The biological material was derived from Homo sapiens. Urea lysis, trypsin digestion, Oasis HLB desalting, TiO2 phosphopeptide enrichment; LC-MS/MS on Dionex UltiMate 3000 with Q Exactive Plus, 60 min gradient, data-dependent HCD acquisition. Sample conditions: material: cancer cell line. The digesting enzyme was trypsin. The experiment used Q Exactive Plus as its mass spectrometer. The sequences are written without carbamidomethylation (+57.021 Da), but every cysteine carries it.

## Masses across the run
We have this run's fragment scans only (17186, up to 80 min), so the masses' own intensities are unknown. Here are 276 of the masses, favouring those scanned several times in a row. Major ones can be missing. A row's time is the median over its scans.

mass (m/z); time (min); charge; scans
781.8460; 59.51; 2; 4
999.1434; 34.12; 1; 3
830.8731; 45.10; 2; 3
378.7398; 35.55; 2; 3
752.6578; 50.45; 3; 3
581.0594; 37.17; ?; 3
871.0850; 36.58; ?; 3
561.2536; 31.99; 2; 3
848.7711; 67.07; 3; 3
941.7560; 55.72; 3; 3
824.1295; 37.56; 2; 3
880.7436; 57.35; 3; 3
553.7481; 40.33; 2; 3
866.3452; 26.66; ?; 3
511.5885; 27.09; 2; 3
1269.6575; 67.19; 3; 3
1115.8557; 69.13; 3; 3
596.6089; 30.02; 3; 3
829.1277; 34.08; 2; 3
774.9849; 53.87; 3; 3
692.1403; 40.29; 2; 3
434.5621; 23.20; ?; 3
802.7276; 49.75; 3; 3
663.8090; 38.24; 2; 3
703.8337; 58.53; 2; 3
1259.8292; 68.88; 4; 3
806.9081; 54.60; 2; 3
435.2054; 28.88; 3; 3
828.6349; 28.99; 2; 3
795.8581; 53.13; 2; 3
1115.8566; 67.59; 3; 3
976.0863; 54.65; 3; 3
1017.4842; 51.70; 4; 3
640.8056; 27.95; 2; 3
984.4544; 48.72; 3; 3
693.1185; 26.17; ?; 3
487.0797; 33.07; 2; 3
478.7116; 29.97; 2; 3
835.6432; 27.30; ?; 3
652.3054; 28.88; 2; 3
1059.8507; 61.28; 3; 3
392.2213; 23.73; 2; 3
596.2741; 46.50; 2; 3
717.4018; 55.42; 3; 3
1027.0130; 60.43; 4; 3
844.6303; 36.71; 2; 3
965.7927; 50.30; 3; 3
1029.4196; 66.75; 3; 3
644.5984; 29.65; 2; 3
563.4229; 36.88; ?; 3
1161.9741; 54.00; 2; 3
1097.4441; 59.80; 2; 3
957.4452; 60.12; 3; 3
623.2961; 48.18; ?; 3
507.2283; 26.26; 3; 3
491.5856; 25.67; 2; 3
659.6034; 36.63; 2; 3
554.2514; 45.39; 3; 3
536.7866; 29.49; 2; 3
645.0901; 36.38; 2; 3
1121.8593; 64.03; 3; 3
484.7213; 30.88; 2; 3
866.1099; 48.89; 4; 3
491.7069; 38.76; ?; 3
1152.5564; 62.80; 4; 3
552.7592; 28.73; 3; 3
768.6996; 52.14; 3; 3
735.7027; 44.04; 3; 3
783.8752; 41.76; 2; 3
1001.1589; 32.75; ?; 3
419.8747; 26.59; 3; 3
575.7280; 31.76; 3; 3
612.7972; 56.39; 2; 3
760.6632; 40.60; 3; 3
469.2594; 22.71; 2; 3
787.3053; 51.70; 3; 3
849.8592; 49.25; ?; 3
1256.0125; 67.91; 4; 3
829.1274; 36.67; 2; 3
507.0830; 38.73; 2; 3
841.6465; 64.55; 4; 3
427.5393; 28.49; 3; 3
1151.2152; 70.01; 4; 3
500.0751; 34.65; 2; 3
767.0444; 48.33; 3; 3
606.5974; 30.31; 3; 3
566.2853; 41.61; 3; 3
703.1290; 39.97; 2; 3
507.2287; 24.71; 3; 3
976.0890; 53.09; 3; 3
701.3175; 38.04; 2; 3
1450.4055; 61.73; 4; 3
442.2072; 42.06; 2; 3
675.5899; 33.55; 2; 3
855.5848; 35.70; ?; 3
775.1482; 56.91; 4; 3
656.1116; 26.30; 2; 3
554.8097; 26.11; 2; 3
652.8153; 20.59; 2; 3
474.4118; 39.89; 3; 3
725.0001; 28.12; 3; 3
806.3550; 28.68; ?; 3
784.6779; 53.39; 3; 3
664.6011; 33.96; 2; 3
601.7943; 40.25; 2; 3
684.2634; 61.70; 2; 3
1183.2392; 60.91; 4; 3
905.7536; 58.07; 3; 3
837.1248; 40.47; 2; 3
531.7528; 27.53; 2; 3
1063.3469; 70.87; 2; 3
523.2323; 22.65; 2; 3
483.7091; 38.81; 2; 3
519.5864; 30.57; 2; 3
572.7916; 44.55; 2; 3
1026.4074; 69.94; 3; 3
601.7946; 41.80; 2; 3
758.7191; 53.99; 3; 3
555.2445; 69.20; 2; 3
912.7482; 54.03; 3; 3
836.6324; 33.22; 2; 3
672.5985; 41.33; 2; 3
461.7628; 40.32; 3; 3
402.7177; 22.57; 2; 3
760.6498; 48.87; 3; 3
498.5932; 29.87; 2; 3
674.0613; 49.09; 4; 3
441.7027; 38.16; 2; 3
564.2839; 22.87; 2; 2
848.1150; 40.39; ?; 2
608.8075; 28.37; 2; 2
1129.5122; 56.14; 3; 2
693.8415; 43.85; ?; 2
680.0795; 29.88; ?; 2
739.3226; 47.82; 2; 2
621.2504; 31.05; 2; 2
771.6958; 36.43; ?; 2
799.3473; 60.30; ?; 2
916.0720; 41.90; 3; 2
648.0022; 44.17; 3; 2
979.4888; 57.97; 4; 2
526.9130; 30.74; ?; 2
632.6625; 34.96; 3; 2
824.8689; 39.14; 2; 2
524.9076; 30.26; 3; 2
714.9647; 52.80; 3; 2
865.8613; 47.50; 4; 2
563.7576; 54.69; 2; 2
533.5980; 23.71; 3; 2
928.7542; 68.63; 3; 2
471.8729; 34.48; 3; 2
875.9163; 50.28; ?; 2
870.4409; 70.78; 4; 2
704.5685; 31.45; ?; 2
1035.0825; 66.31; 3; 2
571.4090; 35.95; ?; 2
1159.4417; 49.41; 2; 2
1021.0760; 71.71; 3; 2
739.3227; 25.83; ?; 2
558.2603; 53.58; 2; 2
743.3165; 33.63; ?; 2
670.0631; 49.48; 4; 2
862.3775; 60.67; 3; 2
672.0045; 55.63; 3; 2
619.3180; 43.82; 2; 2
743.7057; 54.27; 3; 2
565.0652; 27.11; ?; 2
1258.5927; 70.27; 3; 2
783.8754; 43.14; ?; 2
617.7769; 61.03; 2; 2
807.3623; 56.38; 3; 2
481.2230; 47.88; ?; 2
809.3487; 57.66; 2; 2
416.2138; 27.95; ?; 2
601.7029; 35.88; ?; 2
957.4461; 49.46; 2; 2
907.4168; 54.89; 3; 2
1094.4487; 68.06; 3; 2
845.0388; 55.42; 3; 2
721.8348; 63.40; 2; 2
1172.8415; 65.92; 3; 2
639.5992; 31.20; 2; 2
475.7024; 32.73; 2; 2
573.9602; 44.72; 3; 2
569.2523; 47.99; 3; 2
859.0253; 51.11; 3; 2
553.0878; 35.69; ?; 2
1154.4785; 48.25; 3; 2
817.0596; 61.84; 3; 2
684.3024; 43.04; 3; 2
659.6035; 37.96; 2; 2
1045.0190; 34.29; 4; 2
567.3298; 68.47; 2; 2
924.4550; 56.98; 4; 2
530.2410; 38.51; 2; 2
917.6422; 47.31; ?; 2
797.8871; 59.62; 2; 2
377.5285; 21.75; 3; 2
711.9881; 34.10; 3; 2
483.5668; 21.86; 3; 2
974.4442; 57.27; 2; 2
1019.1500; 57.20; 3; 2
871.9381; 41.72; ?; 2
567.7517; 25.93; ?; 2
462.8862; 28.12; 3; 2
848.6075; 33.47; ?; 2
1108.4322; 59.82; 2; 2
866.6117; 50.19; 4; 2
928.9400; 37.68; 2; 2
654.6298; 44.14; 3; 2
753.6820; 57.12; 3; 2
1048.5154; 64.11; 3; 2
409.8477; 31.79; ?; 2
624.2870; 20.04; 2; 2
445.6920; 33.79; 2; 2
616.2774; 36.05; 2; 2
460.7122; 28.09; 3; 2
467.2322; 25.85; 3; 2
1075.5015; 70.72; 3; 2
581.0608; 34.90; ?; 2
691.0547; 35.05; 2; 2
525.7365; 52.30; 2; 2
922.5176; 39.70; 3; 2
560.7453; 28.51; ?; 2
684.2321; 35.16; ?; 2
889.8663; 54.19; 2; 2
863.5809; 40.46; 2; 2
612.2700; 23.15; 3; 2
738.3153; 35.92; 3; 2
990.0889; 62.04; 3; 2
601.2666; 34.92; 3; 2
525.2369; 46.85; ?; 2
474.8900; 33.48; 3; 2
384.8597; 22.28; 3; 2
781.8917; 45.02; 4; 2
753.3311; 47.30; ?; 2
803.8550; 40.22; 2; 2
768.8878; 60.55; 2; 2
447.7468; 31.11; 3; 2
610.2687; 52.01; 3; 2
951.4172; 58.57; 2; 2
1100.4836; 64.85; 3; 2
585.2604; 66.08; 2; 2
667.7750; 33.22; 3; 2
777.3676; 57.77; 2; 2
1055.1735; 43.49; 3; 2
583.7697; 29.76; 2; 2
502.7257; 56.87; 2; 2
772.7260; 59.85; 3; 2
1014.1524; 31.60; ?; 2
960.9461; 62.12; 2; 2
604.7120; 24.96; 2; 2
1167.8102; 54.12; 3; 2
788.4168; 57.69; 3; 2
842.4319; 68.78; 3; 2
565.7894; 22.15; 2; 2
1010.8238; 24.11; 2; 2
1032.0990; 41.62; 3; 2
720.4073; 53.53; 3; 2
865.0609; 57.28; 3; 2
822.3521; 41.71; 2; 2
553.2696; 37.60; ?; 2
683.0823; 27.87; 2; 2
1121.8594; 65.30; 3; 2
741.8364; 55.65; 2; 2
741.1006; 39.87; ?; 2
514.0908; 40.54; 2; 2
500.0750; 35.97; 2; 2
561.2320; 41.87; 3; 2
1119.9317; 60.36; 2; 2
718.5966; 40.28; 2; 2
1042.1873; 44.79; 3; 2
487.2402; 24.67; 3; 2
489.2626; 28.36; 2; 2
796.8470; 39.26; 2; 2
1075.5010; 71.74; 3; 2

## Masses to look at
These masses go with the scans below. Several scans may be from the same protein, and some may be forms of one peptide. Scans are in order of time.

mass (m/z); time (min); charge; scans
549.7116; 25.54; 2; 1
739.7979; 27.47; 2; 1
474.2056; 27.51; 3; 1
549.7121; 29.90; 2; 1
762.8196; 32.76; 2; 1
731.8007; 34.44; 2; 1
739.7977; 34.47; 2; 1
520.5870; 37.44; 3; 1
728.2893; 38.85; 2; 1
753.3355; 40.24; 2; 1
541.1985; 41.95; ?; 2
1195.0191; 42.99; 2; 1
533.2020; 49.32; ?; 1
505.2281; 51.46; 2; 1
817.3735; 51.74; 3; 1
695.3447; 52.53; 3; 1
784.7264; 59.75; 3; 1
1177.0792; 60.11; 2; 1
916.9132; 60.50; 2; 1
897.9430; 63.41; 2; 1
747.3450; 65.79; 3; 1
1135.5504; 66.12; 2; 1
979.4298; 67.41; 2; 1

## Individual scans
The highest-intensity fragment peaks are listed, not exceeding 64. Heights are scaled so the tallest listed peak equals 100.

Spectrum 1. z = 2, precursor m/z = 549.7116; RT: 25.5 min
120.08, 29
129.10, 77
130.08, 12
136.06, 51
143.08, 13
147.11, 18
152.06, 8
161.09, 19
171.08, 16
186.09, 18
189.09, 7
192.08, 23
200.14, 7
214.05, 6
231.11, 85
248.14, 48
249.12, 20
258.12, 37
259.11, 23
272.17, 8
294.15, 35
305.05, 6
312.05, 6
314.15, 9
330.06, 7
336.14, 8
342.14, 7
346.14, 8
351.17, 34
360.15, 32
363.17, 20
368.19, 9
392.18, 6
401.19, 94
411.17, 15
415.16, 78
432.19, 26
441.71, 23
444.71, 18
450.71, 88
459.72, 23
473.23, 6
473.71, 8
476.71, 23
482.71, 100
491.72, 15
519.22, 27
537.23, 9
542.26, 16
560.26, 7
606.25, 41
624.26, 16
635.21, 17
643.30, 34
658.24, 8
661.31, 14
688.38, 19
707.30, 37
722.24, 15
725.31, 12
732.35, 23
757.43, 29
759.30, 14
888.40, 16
Likeliest peptide: QFTSSSS[+79.9663]M[+15.9949]K
How sure: 80%
Other contenders: QFTSSS[+79.9663]SM[+15.9949]K [10%]; QFTSS[+79.9663]SSM[+15.9949]K [10%]
The peaks do not settle the modification site.
Source protein: Keratin, type I cytoskeletal 14 (KRT14, P02533) (or a close relative), a common contaminant
Fragment ions, taking the likeliest candidate:
- imm. F, 120.08
- y1-H2O, 129.10
- y1-NH3, 130.08
- y1, 147.11
- a2, 248.14
- b2-H2O, 258.12
- b2-NH3, 259.11
- y2, 294.15
- b3-NH3, 360.15
- y3-H3PO4, 363.17
- y5-H3PO4, 537.23
- y6-H3PO4, 624.26
- y5, 635.21
- y6-CH4SO, 658.24
- b7-H3PO4, 707.30
- y6, 722.24
- y7-H3PO4, 725.31
- y7-CH4SO, 759.30

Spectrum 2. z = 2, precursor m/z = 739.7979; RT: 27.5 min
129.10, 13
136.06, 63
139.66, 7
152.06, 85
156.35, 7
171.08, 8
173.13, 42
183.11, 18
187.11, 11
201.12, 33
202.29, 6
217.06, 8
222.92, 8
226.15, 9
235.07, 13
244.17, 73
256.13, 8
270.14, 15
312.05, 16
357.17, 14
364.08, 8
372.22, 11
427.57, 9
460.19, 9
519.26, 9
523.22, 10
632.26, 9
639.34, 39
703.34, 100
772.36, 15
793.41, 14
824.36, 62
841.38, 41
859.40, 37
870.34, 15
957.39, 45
Likeliest peptide: VTSSM[+15.9949]SS[+79.9663]PSM[+15.9949]QPK
How sure: 98%
Source protein: Liprin-alpha-1 (PPFIA1, Q13136)
Fragment ions:
- y1-H2O, 129.10
- a2, 173.13
- b2-H2O, 183.11
- b2, 201.12
- internal SM[+15.9949]-H2O, 217.06
- y2-H2O, 226.15
- internal SM[+15.9949], 235.07
- y2, 244.17
- b3-H2O, 270.14
- b4-H2O, 357.17
- y3, 372.22
- internal PSM[+15.9949]Q, 460.19
- y4, 519.26
- y6-CH4SO, 639.34
- y6, 703.34
- y7-H3PO4, 772.36
- y8-H3PO4, 859.40
- y7, 870.34

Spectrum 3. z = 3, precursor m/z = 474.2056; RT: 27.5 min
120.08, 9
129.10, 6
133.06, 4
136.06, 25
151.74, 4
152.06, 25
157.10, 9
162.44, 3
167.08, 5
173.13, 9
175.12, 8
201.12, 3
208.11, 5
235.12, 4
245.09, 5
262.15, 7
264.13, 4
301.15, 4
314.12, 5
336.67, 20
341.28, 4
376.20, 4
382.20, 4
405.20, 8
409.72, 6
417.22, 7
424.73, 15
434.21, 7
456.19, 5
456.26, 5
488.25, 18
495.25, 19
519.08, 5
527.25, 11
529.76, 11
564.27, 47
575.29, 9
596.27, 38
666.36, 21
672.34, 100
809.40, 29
Likeliest peptide: ISS[+79.9663]PM[+15.9949]HPSAGGQR
How sure: 95%
Source protein: Transcription elongation factor SPT5 (SUPT5H, O00267)
Fragment ions:
- a2, 173.13
- y1, 175.12
- b2, 201.12
- internal PM[+15.9949], 245.09
- y7 2+, 336.67
- y8 2+, 405.20
- y4, 417.22
- y5, 488.25
- y6, 575.29
- y7, 672.34
- y8, 809.40

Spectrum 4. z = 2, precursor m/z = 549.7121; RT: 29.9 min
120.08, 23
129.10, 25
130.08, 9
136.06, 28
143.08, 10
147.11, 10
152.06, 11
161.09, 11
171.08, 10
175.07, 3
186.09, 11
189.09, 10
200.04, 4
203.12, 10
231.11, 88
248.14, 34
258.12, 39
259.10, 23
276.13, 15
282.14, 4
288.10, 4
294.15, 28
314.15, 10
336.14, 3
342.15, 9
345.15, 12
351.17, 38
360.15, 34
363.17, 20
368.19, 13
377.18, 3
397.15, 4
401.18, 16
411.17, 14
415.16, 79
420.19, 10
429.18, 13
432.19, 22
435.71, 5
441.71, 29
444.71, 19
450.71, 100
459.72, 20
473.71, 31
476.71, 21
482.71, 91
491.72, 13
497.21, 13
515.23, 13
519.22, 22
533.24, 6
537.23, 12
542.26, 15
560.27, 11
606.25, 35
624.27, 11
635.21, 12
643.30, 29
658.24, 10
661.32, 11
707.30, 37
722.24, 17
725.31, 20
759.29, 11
Likeliest peptide: QFTSSSS[+79.9663]M[+15.9949]K
How sure: 70%
Other contenders: QFTSS[+79.9663]SSM[+15.9949]K [15%]; QFTSSS[+79.9663]SM[+15.9949]K [10%]
The peaks do not settle the modification site.
Source protein: Keratin, type I cytoskeletal 14 (KRT14, P02533) (or a close relative), a common contaminant
Fragment ions, taking the likeliest candidate:
- imm. F, 120.08
- y1-H2O, 129.10
- y1-NH3, 130.08
- y1, 147.11
- a2, 248.14
- b2-H2O, 258.12
- b2-NH3, 259.10
- b2, 276.13
- y2, 294.15
- b3-NH3, 360.15
- y3-H3PO4, 363.17
- b3, 377.18
- b5-H2O, 533.24
- y5-H3PO4, 537.23
- y6-H3PO4, 624.27
- y5, 635.21
- y6-CH4SO, 658.24
- b7-H3PO4, 707.30
- y6, 722.24
- y7-H3PO4, 725.31
- y7-CH4SO, 759.29

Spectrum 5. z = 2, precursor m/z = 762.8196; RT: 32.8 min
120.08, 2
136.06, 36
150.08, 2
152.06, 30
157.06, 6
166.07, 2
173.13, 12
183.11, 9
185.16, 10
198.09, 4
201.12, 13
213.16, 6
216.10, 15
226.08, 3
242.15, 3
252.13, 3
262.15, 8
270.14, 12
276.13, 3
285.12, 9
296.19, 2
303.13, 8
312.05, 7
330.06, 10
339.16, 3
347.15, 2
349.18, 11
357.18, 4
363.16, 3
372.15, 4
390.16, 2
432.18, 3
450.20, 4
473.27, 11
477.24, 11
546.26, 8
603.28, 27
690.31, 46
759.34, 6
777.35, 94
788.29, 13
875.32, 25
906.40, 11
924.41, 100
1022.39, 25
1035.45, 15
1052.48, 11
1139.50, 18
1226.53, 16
Likeliest peptide: LSSSQFSSGS[+79.9663]QSSR
How sure: 98%
Source protein: Keratin, type I cytoskeletal 14 (KRT14, P02533) (or a close relative), a common contaminant
Fragment ions:
- imm. F, 120.08
- a2, 173.13
- b2-H2O, 183.11
- internal SQ-H2O, 198.09
- b2, 201.12
- internal SQ, 216.10
- y2, 262.15
- b3-H2O, 270.14
- internal QF, 276.13
- internal SSQ-H2O, 285.12
- internal SSQ, 303.13
- y3, 349.18
- b4-H2O, 357.18
- internal SQF, 363.16
- internal SSSQ, 390.16
- internal SSQF, 450.20
- y4, 477.24
- y5-H3PO4, 546.26
- y6-H3PO4, 603.28
- y7-H3PO4, 690.31
- y8-H3PO4, 777.35
- y7, 788.29
- y8, 875.32
- y9-H3PO4, 924.41
- y9, 1022.39
- y10-H3PO4, 1052.48
- y11-H3PO4, 1139.50
- y12-H3PO4, 1226.53

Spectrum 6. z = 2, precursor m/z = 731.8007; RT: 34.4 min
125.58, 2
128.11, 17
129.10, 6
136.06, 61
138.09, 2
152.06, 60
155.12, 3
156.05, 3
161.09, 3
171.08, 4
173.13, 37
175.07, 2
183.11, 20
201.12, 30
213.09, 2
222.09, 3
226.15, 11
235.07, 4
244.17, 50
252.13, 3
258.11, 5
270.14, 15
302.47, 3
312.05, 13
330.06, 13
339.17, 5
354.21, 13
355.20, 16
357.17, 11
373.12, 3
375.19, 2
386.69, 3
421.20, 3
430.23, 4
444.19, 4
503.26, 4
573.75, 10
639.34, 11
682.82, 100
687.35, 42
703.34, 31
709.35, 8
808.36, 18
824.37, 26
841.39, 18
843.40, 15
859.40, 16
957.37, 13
Relative to scan 2, this peptide measures about 15.99 Da lighter. Shared peaks include scan 2's b2 and y2. Shifted by that mass: scan 2's y4 to 503.26, y6 to 687.35.
Likeliest peptide: VTSSM[+15.9949]SS[+79.9663]PSMQPK
How sure: 70%
Other contenders: VTSSM[+15.9949]S[+79.9663]SPSMQPK [20%]; VTSSMS[+79.9663]SPSM[+15.9949]QPK [5%]
The peaks do not settle the modification site.
Source protein: Liprin-alpha-1 (PPFIA1, Q13136)
Fragment ions, taking the likeliest candidate:
- y1-H2O, 129.10
- a2, 173.13
- internal SS, 175.07
- b2-H2O, 183.11
- b2, 201.12
- y2-H2O, 226.15
- internal SM[+15.9949], 235.07
- y2, 244.17
- b3-H2O, 270.14
- y3-H2O, 354.21
- y3-NH3, 355.20
- b4-H2O, 357.17
- b4, 375.19
- internal PSMQ, 444.19
- y4, 503.26
- y6, 687.35
- y8-H3PO4, 843.40

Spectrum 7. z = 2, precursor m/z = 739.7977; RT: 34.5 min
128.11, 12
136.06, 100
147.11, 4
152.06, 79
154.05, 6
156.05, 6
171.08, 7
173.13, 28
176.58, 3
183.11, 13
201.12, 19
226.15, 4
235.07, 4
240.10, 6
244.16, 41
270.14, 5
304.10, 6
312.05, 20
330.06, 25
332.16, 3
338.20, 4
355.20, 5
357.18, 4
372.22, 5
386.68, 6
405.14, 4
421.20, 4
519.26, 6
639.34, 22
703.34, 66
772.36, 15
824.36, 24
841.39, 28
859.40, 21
The same precursor as scan 2, but 7 min later. Shared peaks include that scan's b2, y2, y3, y4 and y6.
Likeliest peptide: VTSSM[+15.9949]SS[+79.9663]PSM[+15.9949]QPK
How sure: 95%
Source protein: Liprin-alpha-1 (PPFIA1, Q13136)
Fragment ions:
- y1, 147.11
- a2, 173.13
- b2-H2O, 183.11
- b2, 201.12
- y2-H2O, 226.15
- y2, 244.16
- b3-H2O, 270.14
- y3-NH3, 355.20
- b4-H2O, 357.18
- y3, 372.22
- y7-H3PO4 2+, 386.68
- y4, 519.26
- y6-CH4SO, 639.34
- y6, 703.34
- y7-H3PO4, 772.36
- y8-H3PO4, 859.40

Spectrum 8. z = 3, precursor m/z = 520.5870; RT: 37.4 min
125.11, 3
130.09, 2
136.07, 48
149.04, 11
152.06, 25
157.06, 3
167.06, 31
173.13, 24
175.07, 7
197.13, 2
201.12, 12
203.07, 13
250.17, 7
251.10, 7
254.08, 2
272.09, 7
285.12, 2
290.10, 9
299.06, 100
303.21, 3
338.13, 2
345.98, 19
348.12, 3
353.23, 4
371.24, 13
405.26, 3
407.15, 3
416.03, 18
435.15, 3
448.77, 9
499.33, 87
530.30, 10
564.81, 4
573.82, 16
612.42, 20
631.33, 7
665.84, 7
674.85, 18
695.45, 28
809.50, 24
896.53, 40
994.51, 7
Likeliest peptide: LSDSYSNT[+79.9663]LPVRK
How sure: 99%
Source protein: BAR/IMD domain-containing adapter protein 2 (BAIAP2, Q9UQB8)
Fragment ions:
- y1-NH3, 130.09
- a2, 173.13
- internal SD-CO, 175.07
- internal PV, 197.13
- b2, 201.12
- internal SD, 203.07
- y4 2+, 250.17
- internal SY, 251.10
- internal SDS-H2O, 272.09
- internal SDS, 290.10
- y2, 303.21
- internal SYS, 338.13
- internal PVR, 353.23
- y7-H3PO4 2+, 405.26
- y8-H3PO4 2+, 448.77
- y4, 499.33
- y9-H3PO4 2+, 530.30
- y10-H3PO4 2+, 573.82
- y5, 612.42
- y11-H3PO4 2+, 631.33
- y12-H3PO4 2+, 674.85
- y6-H3PO4, 695.45
- y7-H3PO4, 809.50
- y8-H3PO4, 896.53
- y8, 994.51

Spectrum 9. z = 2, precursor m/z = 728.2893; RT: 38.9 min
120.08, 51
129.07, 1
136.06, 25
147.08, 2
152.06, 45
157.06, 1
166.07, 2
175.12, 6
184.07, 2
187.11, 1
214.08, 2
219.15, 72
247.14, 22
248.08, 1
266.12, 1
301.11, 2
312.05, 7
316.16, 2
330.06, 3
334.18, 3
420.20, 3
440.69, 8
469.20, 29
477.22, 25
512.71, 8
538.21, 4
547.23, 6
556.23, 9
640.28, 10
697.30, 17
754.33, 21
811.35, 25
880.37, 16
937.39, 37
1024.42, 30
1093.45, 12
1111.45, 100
Likeliest peptide: FVSSGS[+79.9663]GGGYGGGMR
How sure: 99%
Source protein: Keratin, type I cytoskeletal 15 (KRT15, P19012) (or a close relative), a common contaminant
Fragment ions:
- imm. F, 120.08
- y1, 175.12
- internal VS, 187.11
- a2, 219.15
- b2, 247.14
- b3-H2O, 316.16
- b3, 334.18
- y4, 420.20
- y10-H3PO4 2+, 440.69
- y11-H3PO4 2+, 469.20
- y5, 477.22
- y12-H3PO4 2+, 512.71
- y13-H3PO4 2+, 556.23
- y6, 640.28
- y7, 697.30
- y8, 754.33
- y9, 811.35
- y10-H3PO4, 880.37
- y11-H3PO4, 937.39
- y12-H3PO4, 1024.42
- y13-H3PO4, 1111.45

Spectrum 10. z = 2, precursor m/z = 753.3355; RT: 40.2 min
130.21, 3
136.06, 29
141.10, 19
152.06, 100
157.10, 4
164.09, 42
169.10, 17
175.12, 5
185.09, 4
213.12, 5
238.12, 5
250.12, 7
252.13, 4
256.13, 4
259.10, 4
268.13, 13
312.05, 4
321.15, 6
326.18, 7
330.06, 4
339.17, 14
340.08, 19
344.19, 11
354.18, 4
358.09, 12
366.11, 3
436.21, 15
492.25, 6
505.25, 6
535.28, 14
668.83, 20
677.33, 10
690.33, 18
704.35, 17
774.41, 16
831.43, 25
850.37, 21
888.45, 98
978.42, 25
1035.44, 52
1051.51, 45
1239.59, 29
Likeliest peptide: APSTYGGGLS[+79.9663]VSSSR
How sure: 99%
Source protein: Keratin, type I cytoskeletal 14 (KRT14, P02533) (or a close relative), a common contaminant
Fragment ions:
- a2, 141.10
- internal PS-CO, 157.10
- b2, 169.10
- y1, 175.12
- internal PS, 185.09
- b3-H2O, 238.12
- b3, 256.13
- b4-H2O, 339.17
- y4, 436.21
- y5, 535.28
- y14-H3PO4 2+, 668.83
- precursor-H3PO4 2+, 704.35
- y8-H3PO4, 774.41
- y9-H3PO4, 831.43
- y10-H3PO4, 888.45
- y11-H3PO4, 1051.51
- y13-H3PO4, 1239.59

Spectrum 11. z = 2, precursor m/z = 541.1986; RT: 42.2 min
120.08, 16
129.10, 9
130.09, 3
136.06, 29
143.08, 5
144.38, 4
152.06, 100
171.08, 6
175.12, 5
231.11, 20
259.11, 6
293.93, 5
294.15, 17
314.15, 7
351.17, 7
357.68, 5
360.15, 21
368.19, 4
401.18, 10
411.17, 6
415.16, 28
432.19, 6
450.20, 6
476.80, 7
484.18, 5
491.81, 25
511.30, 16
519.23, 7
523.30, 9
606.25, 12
Likeliest peptide: [-17.0265]-QFTSSSS[+79.9663]M[+15.9949]K
How sure: 40%
Other contenders: [-17.0265]-QFTSSS[+79.9663]SM[+15.9949]K [25%]; [-17.0265]-QFTS[+79.9663]SSSM[+15.9949]K [15%]; [-17.0265]-QFTSS[+79.9663]SSM[+15.9949]K [10%]
The peaks do not settle the modification site.
Source protein: Keratin, type I cytoskeletal 14 (KRT14, P02533) (or a close relative), a common contaminant
Fragment ions, taking the likeliest candidate:
- imm. F, 120.08
- y1-H2O, 129.10
- y1-NH3, 130.09
- a2, 231.11
- b2, 259.11
- y2, 294.15
- b3, 360.15
- y4-H3PO4, 450.20
- y4-CH4SO, 484.18

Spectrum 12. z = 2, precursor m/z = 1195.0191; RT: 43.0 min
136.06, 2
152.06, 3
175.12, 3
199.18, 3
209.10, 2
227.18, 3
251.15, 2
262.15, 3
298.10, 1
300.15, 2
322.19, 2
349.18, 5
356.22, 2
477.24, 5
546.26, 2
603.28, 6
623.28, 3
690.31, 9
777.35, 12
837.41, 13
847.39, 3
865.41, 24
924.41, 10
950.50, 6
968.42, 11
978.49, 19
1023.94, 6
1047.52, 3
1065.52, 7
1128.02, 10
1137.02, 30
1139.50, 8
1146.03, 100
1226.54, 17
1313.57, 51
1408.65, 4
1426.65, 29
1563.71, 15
Compared with scan 5, the neutral mass is about 864.40 Da heavier. Recurring here: that scan's y2, y3 and y4. Moved by the same mass: scan 5's b2 to 1065.52 (b10 here).
Likeliest peptide: LLEGEDAHLSSSQFSSGS[+79.9663]QSSR
How sure: 95%
Source protein: Keratin, type I cytoskeletal 14 (KRT14, P02533) (or a close relative), a common contaminant
Fragment ions:
- y1, 175.12
- a2, 199.18
- internal AH, 209.10
- b2, 227.18
- internal HL, 251.15
- y2, 262.15
- internal LEG, 300.15
- internal AHL, 322.19
- y3, 349.18
- b3, 356.22
- y4, 477.24
- y5-H3PO4, 546.26
- y6-H3PO4, 603.28
- y7-H3PO4, 690.31
- y8-H3PO4, 777.35
- a8, 837.41
- b8-H2O, 847.39
- b8, 865.41
- y9-H3PO4, 924.41
- y19-H3PO4 2+, 968.42
- b9, 978.49
- b10-H2O, 1047.52
- b10, 1065.52
- y11-H3PO4, 1139.50
- precursor-H3PO4 2+, 1146.03
- y12-H3PO4, 1226.54
- y13-H3PO4, 1313.57
- y14-H3PO4, 1426.65
- y15-H3PO4, 1563.71

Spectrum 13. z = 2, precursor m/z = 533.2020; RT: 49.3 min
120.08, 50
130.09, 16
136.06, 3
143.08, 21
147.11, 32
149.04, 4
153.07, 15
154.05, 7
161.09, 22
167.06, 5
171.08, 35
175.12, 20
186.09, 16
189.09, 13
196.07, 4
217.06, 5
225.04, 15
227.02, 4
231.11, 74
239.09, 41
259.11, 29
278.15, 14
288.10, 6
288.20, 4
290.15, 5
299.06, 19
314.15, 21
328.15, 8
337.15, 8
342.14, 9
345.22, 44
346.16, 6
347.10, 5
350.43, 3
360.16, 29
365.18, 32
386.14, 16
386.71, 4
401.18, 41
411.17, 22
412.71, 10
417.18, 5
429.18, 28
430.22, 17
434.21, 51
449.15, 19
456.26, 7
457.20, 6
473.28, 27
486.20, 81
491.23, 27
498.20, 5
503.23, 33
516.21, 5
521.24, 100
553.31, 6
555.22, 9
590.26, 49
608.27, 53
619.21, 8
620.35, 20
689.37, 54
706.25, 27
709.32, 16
Likeliest peptide: [-17.0265]-QFTSSS[+79.9663]SMK
How sure: 80%
Other contenders: [-17.0265]-QFTSS[+79.9663]SSMK [15%]
The peaks do not settle the modification site.
Source protein: Keratin, type I cytoskeletal 14 (KRT14, P02533) (or a close relative), a common contaminant
Fragment ions, taking the likeliest candidate:
- imm. F, 120.08
- y1-NH3, 130.09
- y1, 147.11
- internal TS-CO, 161.09
- internal TS-H2O, 171.08
- internal TS, 189.09
- a2, 231.11
- b2, 259.11
- y2, 278.15
- b3-H2O, 342.14
- b3, 360.16
- y3, 365.18
- b4-H2O, 429.18
- y4-H3PO4, 434.21
- b5-H2O, 516.21
- y5-H3PO4, 521.24
- y6-H3PO4, 608.27
- y5, 619.21
- y6, 706.25
- y7-H3PO4, 709.32

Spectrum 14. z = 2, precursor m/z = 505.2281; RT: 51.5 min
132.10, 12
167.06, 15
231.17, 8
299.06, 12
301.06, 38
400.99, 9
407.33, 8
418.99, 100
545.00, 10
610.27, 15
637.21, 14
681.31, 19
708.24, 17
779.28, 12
Likeliest peptide: HQS[+79.9663]FGAAVL
How sure: 99%
Source protein: Rho guanine nucleotide exchange factor 16 (ARHGEF16, Q5VV41)
Fragment ions:
- y1, 132.10
- y2, 231.17
- b6-H3PO4, 610.27
- b5, 637.21
- b7-H3PO4, 681.31
- b6, 708.24
- b7, 779.28

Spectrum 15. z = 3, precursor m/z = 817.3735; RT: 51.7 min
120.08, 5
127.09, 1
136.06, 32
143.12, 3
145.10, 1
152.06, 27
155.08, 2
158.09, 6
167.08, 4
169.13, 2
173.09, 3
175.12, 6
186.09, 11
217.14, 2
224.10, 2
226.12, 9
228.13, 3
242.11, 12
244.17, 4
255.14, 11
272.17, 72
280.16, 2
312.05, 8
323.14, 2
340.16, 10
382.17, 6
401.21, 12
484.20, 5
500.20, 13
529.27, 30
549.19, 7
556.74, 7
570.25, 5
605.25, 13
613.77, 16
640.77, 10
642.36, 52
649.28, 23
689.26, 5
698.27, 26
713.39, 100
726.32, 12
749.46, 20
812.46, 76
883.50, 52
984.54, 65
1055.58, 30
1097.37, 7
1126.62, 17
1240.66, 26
Likeliest peptide: ASTAS[+79.9663]PCNNNINAATAVALQEPR
How sure: 80%
Other contenders: AS[+79.9663]TASPCNNNINAATAVALQEPR [10%]; AST[+79.9663]ASPCNNNINAATAVALQEPR [10%]
The peaks do not settle the modification site.
Source protein: La-related protein 4 (LARP4, Q71RC2)
Fragment ions, taking the likeliest candidate:
- internal TA-CO, 145.10
- internal TA-H2O, 155.08
- y1-NH3, 158.09
- internal TA, 173.09
- y1, 175.12
- internal NA, 186.09
- internal NI, 228.13
- b3-H2O, 242.11
- y2-NH3, 255.14
- y2, 272.17
- y3, 401.21
- y4, 529.27
- y5, 642.36
- y6, 713.39
- y7, 812.46
- y8, 883.50
- y9, 984.54
- y10, 1055.58
- b10, 1097.37
- y11, 1126.62
- y12, 1240.66

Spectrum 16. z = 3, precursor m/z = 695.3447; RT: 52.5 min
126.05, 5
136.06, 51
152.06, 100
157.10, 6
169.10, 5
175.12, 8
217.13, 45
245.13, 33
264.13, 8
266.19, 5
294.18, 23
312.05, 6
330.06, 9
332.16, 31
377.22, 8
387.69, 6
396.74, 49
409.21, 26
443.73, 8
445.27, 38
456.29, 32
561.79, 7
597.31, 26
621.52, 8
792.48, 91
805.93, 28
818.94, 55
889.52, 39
Likeliest peptide: PFSPPVTSNTS[+79.9663]PPPAAPLAR
How sure: 45%
Other contenders: PFSPPVTS[+79.9663]NTSPPPAAPLAR [20%]; PFSPPVT[+79.9663]SNTSPPPAAPLAR [10%]; PFSPPVTSNT[+79.9663]SPPPAAPLAR [5%]
The peaks do not settle the modification site.
Source protein: F-BAR domain only protein 2 (FCHO2, Q0JRZ9)
Fragment ions, taking the likeliest candidate:
- internal PA, 169.10
- y1, 175.12
- a2, 217.13
- b2, 245.13
- internal PPV, 294.18
- b3, 332.16
- y8 2+, 396.74
- y9 2+, 445.27
- y4, 456.29
- y8, 792.48
- y9, 889.52

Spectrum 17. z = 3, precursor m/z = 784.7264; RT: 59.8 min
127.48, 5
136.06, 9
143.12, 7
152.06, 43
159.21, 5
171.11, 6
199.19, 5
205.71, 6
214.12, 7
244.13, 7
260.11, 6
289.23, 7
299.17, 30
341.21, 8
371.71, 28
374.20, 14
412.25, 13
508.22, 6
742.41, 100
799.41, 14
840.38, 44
Likeliest peptide: AVQLMQQVASNGATLPSALSAS[+79.9663]K
How sure: 45%
Other contenders: AVQLMQQVASNGATLPSALS[+79.9663]ASK [40%]
The peaks do not settle the modification site.
Source protein: BAR/IMD domain-containing adapter protein 2 (BAIAP2, Q9UQB8)
Fragment ions, taking the likeliest candidate:
- a2, 143.12
- b2, 171.11
- internal MQ, 260.11
- b3, 299.17
- internal VQL, 341.21
- y8-H3PO4 2+, 371.71
- y4-H3PO4, 374.20
- b4, 412.25
- y8-H3PO4, 742.41
- b7, 799.41
- y8, 840.38

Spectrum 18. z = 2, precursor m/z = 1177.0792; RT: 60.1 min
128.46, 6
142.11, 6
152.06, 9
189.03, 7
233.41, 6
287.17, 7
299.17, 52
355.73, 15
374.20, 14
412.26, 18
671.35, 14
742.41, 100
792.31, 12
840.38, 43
Likeliest peptide: AVQLMQQVASN[+0.9840]GATLPS[+79.9663]ALSASK
How sure: 20%
Other contenders: AVQLMQQVASNGATLPSALSAS[+79.9663]K via the M+1 peak [20%]; AVQLMQQVASNGATLPSALS[+79.9663]ASK via the M+1 peak [15%]
Source protein: BAR/IMD domain-containing adapter protein 2 (BAIAP2, Q9UQB8), if the peptide is right
Fragment ions, taking the likeliest candidate:
- y3-H2O, 287.17
- b3, 299.17
- y4-H2O, 374.20
- b4, 412.26
- b6, 671.35
- y8-H3PO4, 742.41
- y8, 840.38

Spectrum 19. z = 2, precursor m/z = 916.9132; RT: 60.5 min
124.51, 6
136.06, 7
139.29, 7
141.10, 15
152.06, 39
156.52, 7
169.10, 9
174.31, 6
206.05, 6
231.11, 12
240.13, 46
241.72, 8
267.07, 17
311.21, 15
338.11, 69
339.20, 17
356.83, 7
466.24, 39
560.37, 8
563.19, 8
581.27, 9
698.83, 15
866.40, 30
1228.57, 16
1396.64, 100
Likeliest peptide: S[+79.9663]VAVPAFSQGLDDYGAR
How sure: 90%
Source protein: BAR/IMD domain-containing adapter protein 2 (BAIAP2, Q9UQB8)
Fragment ions:
- b2-H3PO4, 169.10
- b3-H3PO4, 240.13
- b2, 267.07
- b3, 338.11
- b4-H3PO4, 339.20
- y4, 466.24
- y5, 581.27
- y13 2+, 698.83
- y8, 866.40
- y11, 1228.57
- y13, 1396.64

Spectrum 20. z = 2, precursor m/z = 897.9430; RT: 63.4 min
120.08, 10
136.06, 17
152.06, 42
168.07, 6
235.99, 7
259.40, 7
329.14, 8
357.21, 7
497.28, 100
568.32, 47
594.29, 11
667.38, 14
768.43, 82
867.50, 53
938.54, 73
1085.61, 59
Likeliest peptide: SSGPT[+79.9663]SLFAVTVAPPGAR
How sure: 40%
Other contenders: SSGPTS[+79.9663]LFAVTVAPPGAR [35%]; S[+79.9663]SGPTSLFAVTVAPPGAR [5%]; SS[+79.9663]GPTSLFAVTVAPPGAR [5%]
The peaks do not settle the modification site.
Source protein: Heterogeneous nuclear ribonucleoprotein U (HNRNPU, Q00839)
Fragment ions, taking the likeliest candidate:
- imm. F, 120.08
- b4, 329.14
- y5, 497.28
- y6, 568.32
- y7, 667.38
- y8, 768.43
- y9, 867.50
- y10, 938.54
- y11, 1085.61

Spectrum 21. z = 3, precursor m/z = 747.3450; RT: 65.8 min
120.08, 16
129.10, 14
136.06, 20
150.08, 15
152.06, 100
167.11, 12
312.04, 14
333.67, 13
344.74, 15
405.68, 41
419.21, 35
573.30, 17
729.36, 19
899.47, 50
Likeliest peptide: KDEWGLVAPIS[+79.9663]PGPLT[+79.9663]PM[+15.9949]R
How sure: 60%
Source protein: Microtubule-associated protein 2 (MAP2, P11137), if the peptide is right
Fragment ions:
- y6 2+, 405.68
- y3, 419.21
- b6, 729.36
- b8, 899.47

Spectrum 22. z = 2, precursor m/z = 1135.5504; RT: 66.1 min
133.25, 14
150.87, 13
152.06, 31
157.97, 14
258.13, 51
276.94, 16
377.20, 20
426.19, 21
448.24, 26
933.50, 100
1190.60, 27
Likeliest peptide: S[+79.9663]VAEGLSGSLVQEPFQLATEK
How sure: 55%
Other contenders: SVAEGLSGS[+79.9663]LVQEPFQLATEK [20%]; SVAEGLS[+79.9663]GSLVQEPFQLATEK [20%]
The peaks do not settle the modification site.
Source protein: Targeting protein for Xklp2 (TPX2, Q9ULW0)
Fragment ions, taking the likeliest candidate:
- y3, 377.20
- b5-H3PO4, 426.19
- y4, 448.24
- y8, 933.50
- y10, 1190.60

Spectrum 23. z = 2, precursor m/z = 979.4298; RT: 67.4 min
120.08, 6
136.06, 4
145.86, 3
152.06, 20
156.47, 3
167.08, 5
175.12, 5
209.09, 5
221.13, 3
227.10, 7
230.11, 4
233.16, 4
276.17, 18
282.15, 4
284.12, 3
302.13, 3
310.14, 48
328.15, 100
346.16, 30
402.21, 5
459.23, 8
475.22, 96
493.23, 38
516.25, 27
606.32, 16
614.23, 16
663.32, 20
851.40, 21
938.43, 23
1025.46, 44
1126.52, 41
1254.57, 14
Likeliest peptide: [+42.0106]-TTTFLQTSSSTFGGGS[+79.9663]TR
How sure: 85%
Other contenders: [+42.0106]-TTTFLQTSSSTFGGGST[+79.9663]R [10%]
The peaks do not settle the modification site.
Source protein: Keratin, type I cytoskeletal 15 (KRT15, P19012) (or a close relative), a common contaminant
Fragment ions, taking the likeliest candidate:
- imm. F, 120.08
- y1, 175.12
- b2-H2O, 227.10
- internal QT, 230.11
- y2, 276.17
- b3-H2O, 328.15
- b3, 346.16
- y4-H3PO4, 402.21
- y5-H3PO4, 459.23
- b4-H2O, 475.22
- b4, 493.23
- y6-H3PO4, 516.25
- b5, 606.32
- y6, 614.23
- y7-H3PO4, 663.32
- y9-H3PO4, 851.40
- y10-H3PO4, 938.43
- y11-H3PO4, 1025.46
- y12-H3PO4, 1126.52
- y13-H3PO4, 1254.57

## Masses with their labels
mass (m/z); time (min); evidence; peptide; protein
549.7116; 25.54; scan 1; QFTSSSS[+79.9663]M[+15.9949]K (site uncertain); KRT14 (or a close relative), a contaminant
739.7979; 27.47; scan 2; VTSSM[+15.9949]SS[+79.9663]PSM[+15.9949]QPK; PPFIA1
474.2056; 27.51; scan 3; ISS[+79.9663]PM[+15.9949]HPSAGGQR; SUPT5H
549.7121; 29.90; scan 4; QFTSSSS[+79.9663]M[+15.9949]K (site uncertain); KRT14 (or a close relative), a contaminant
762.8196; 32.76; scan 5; LSSSQFSSGS[+79.9663]QSSR; KRT14 (or a close relative), a contaminant
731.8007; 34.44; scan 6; VTSSM[+15.9949]SS[+79.9663]PSMQPK (site uncertain); PPFIA1
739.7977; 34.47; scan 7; VTSSM[+15.9949]SS[+79.9663]PSM[+15.9949]QPK; PPFIA1
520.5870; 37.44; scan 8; LSDSYSNT[+79.9663]LPVRK; BAIAP2
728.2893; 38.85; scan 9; FVSSGS[+79.9663]GGGYGGGMR; KRT15 (or a close relative), a contaminant
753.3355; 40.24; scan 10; APSTYGGGLS[+79.9663]VSSSR; KRT14 (or a close relative), a contaminant
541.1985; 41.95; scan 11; [-17.0265]-QFTSSSS[+79.9663]M[+15.9949]K (site uncertain); KRT14 (or a close relative), a contaminant
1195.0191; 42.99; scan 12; LLEGEDAHLSSSQFSSGS[+79.9663]QSSR; KRT14 (or a close relative), a contaminant
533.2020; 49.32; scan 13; [-17.0265]-QFTSSS[+79.9663]SMK (site uncertain); KRT14 (or a close relative), a contaminant
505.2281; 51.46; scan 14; HQS[+79.9663]FGAAVL; ARHGEF16
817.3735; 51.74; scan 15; ASTAS[+79.9663]PCNNNINAATAVALQEPR (site uncertain); LARP4
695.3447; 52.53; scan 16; PFSPPVTSNTS[+79.9663]PPPAAPLAR (site uncertain); FCHO2
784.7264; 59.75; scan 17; AVQLMQQVASNGATLPSALSAS[+79.9663]K (site uncertain); BAIAP2
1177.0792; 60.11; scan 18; AVQLMQQVASN[+0.9840]GATLPS[+79.9663]ALSASK (only a guess); BAIAP2, if the peptide is right
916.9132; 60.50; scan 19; S[+79.9663]VAVPAFSQGLDDYGAR; BAIAP2
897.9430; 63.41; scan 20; SSGPT[+79.9663]SLFAVTVAPPGAR (site uncertain); HNRNPU
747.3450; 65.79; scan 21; KDEWGLVAPIS[+79.9663]PGPLT[+79.9663]PM[+15.9949]R (uncertain); MAP2, if the peptide is right
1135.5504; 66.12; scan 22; S[+79.9663]VAEGLSGSLVQEPFQLATEK (site uncertain); TPX2
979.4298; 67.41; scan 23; [+42.0106]-TTTFLQTSSSTFGGGS[+79.9663]TR (site uncertain); KRT15 (or a close relative), a contaminant

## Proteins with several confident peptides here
- Scans 1, 4, 5, 10, 11, 12 and 13: 4 peptides of Keratin, type I cytoskeletal 14 (KRT14, P02533), a common contaminant. These scans cover residues 7-15, 42-56 and 418-439 of its 472 residues. 1 of the peptides could also come from a close relative.
- Scans 8, 17 and 19: 3 peptides of BAR/IMD domain-containing adapter protein 2 (BAIAP2, Q9UQB8). These scans cover residues 240-262, 333-345 and 492-508 of its 552 residues. Scan 18 may belong here too.
- Scans 9 and 23: 2 peptides of Keratin, type I cytoskeletal 15 (KRT15, P19012), a common contaminant. These scans cover residues 2-19 and 51-65 of its 456 residues.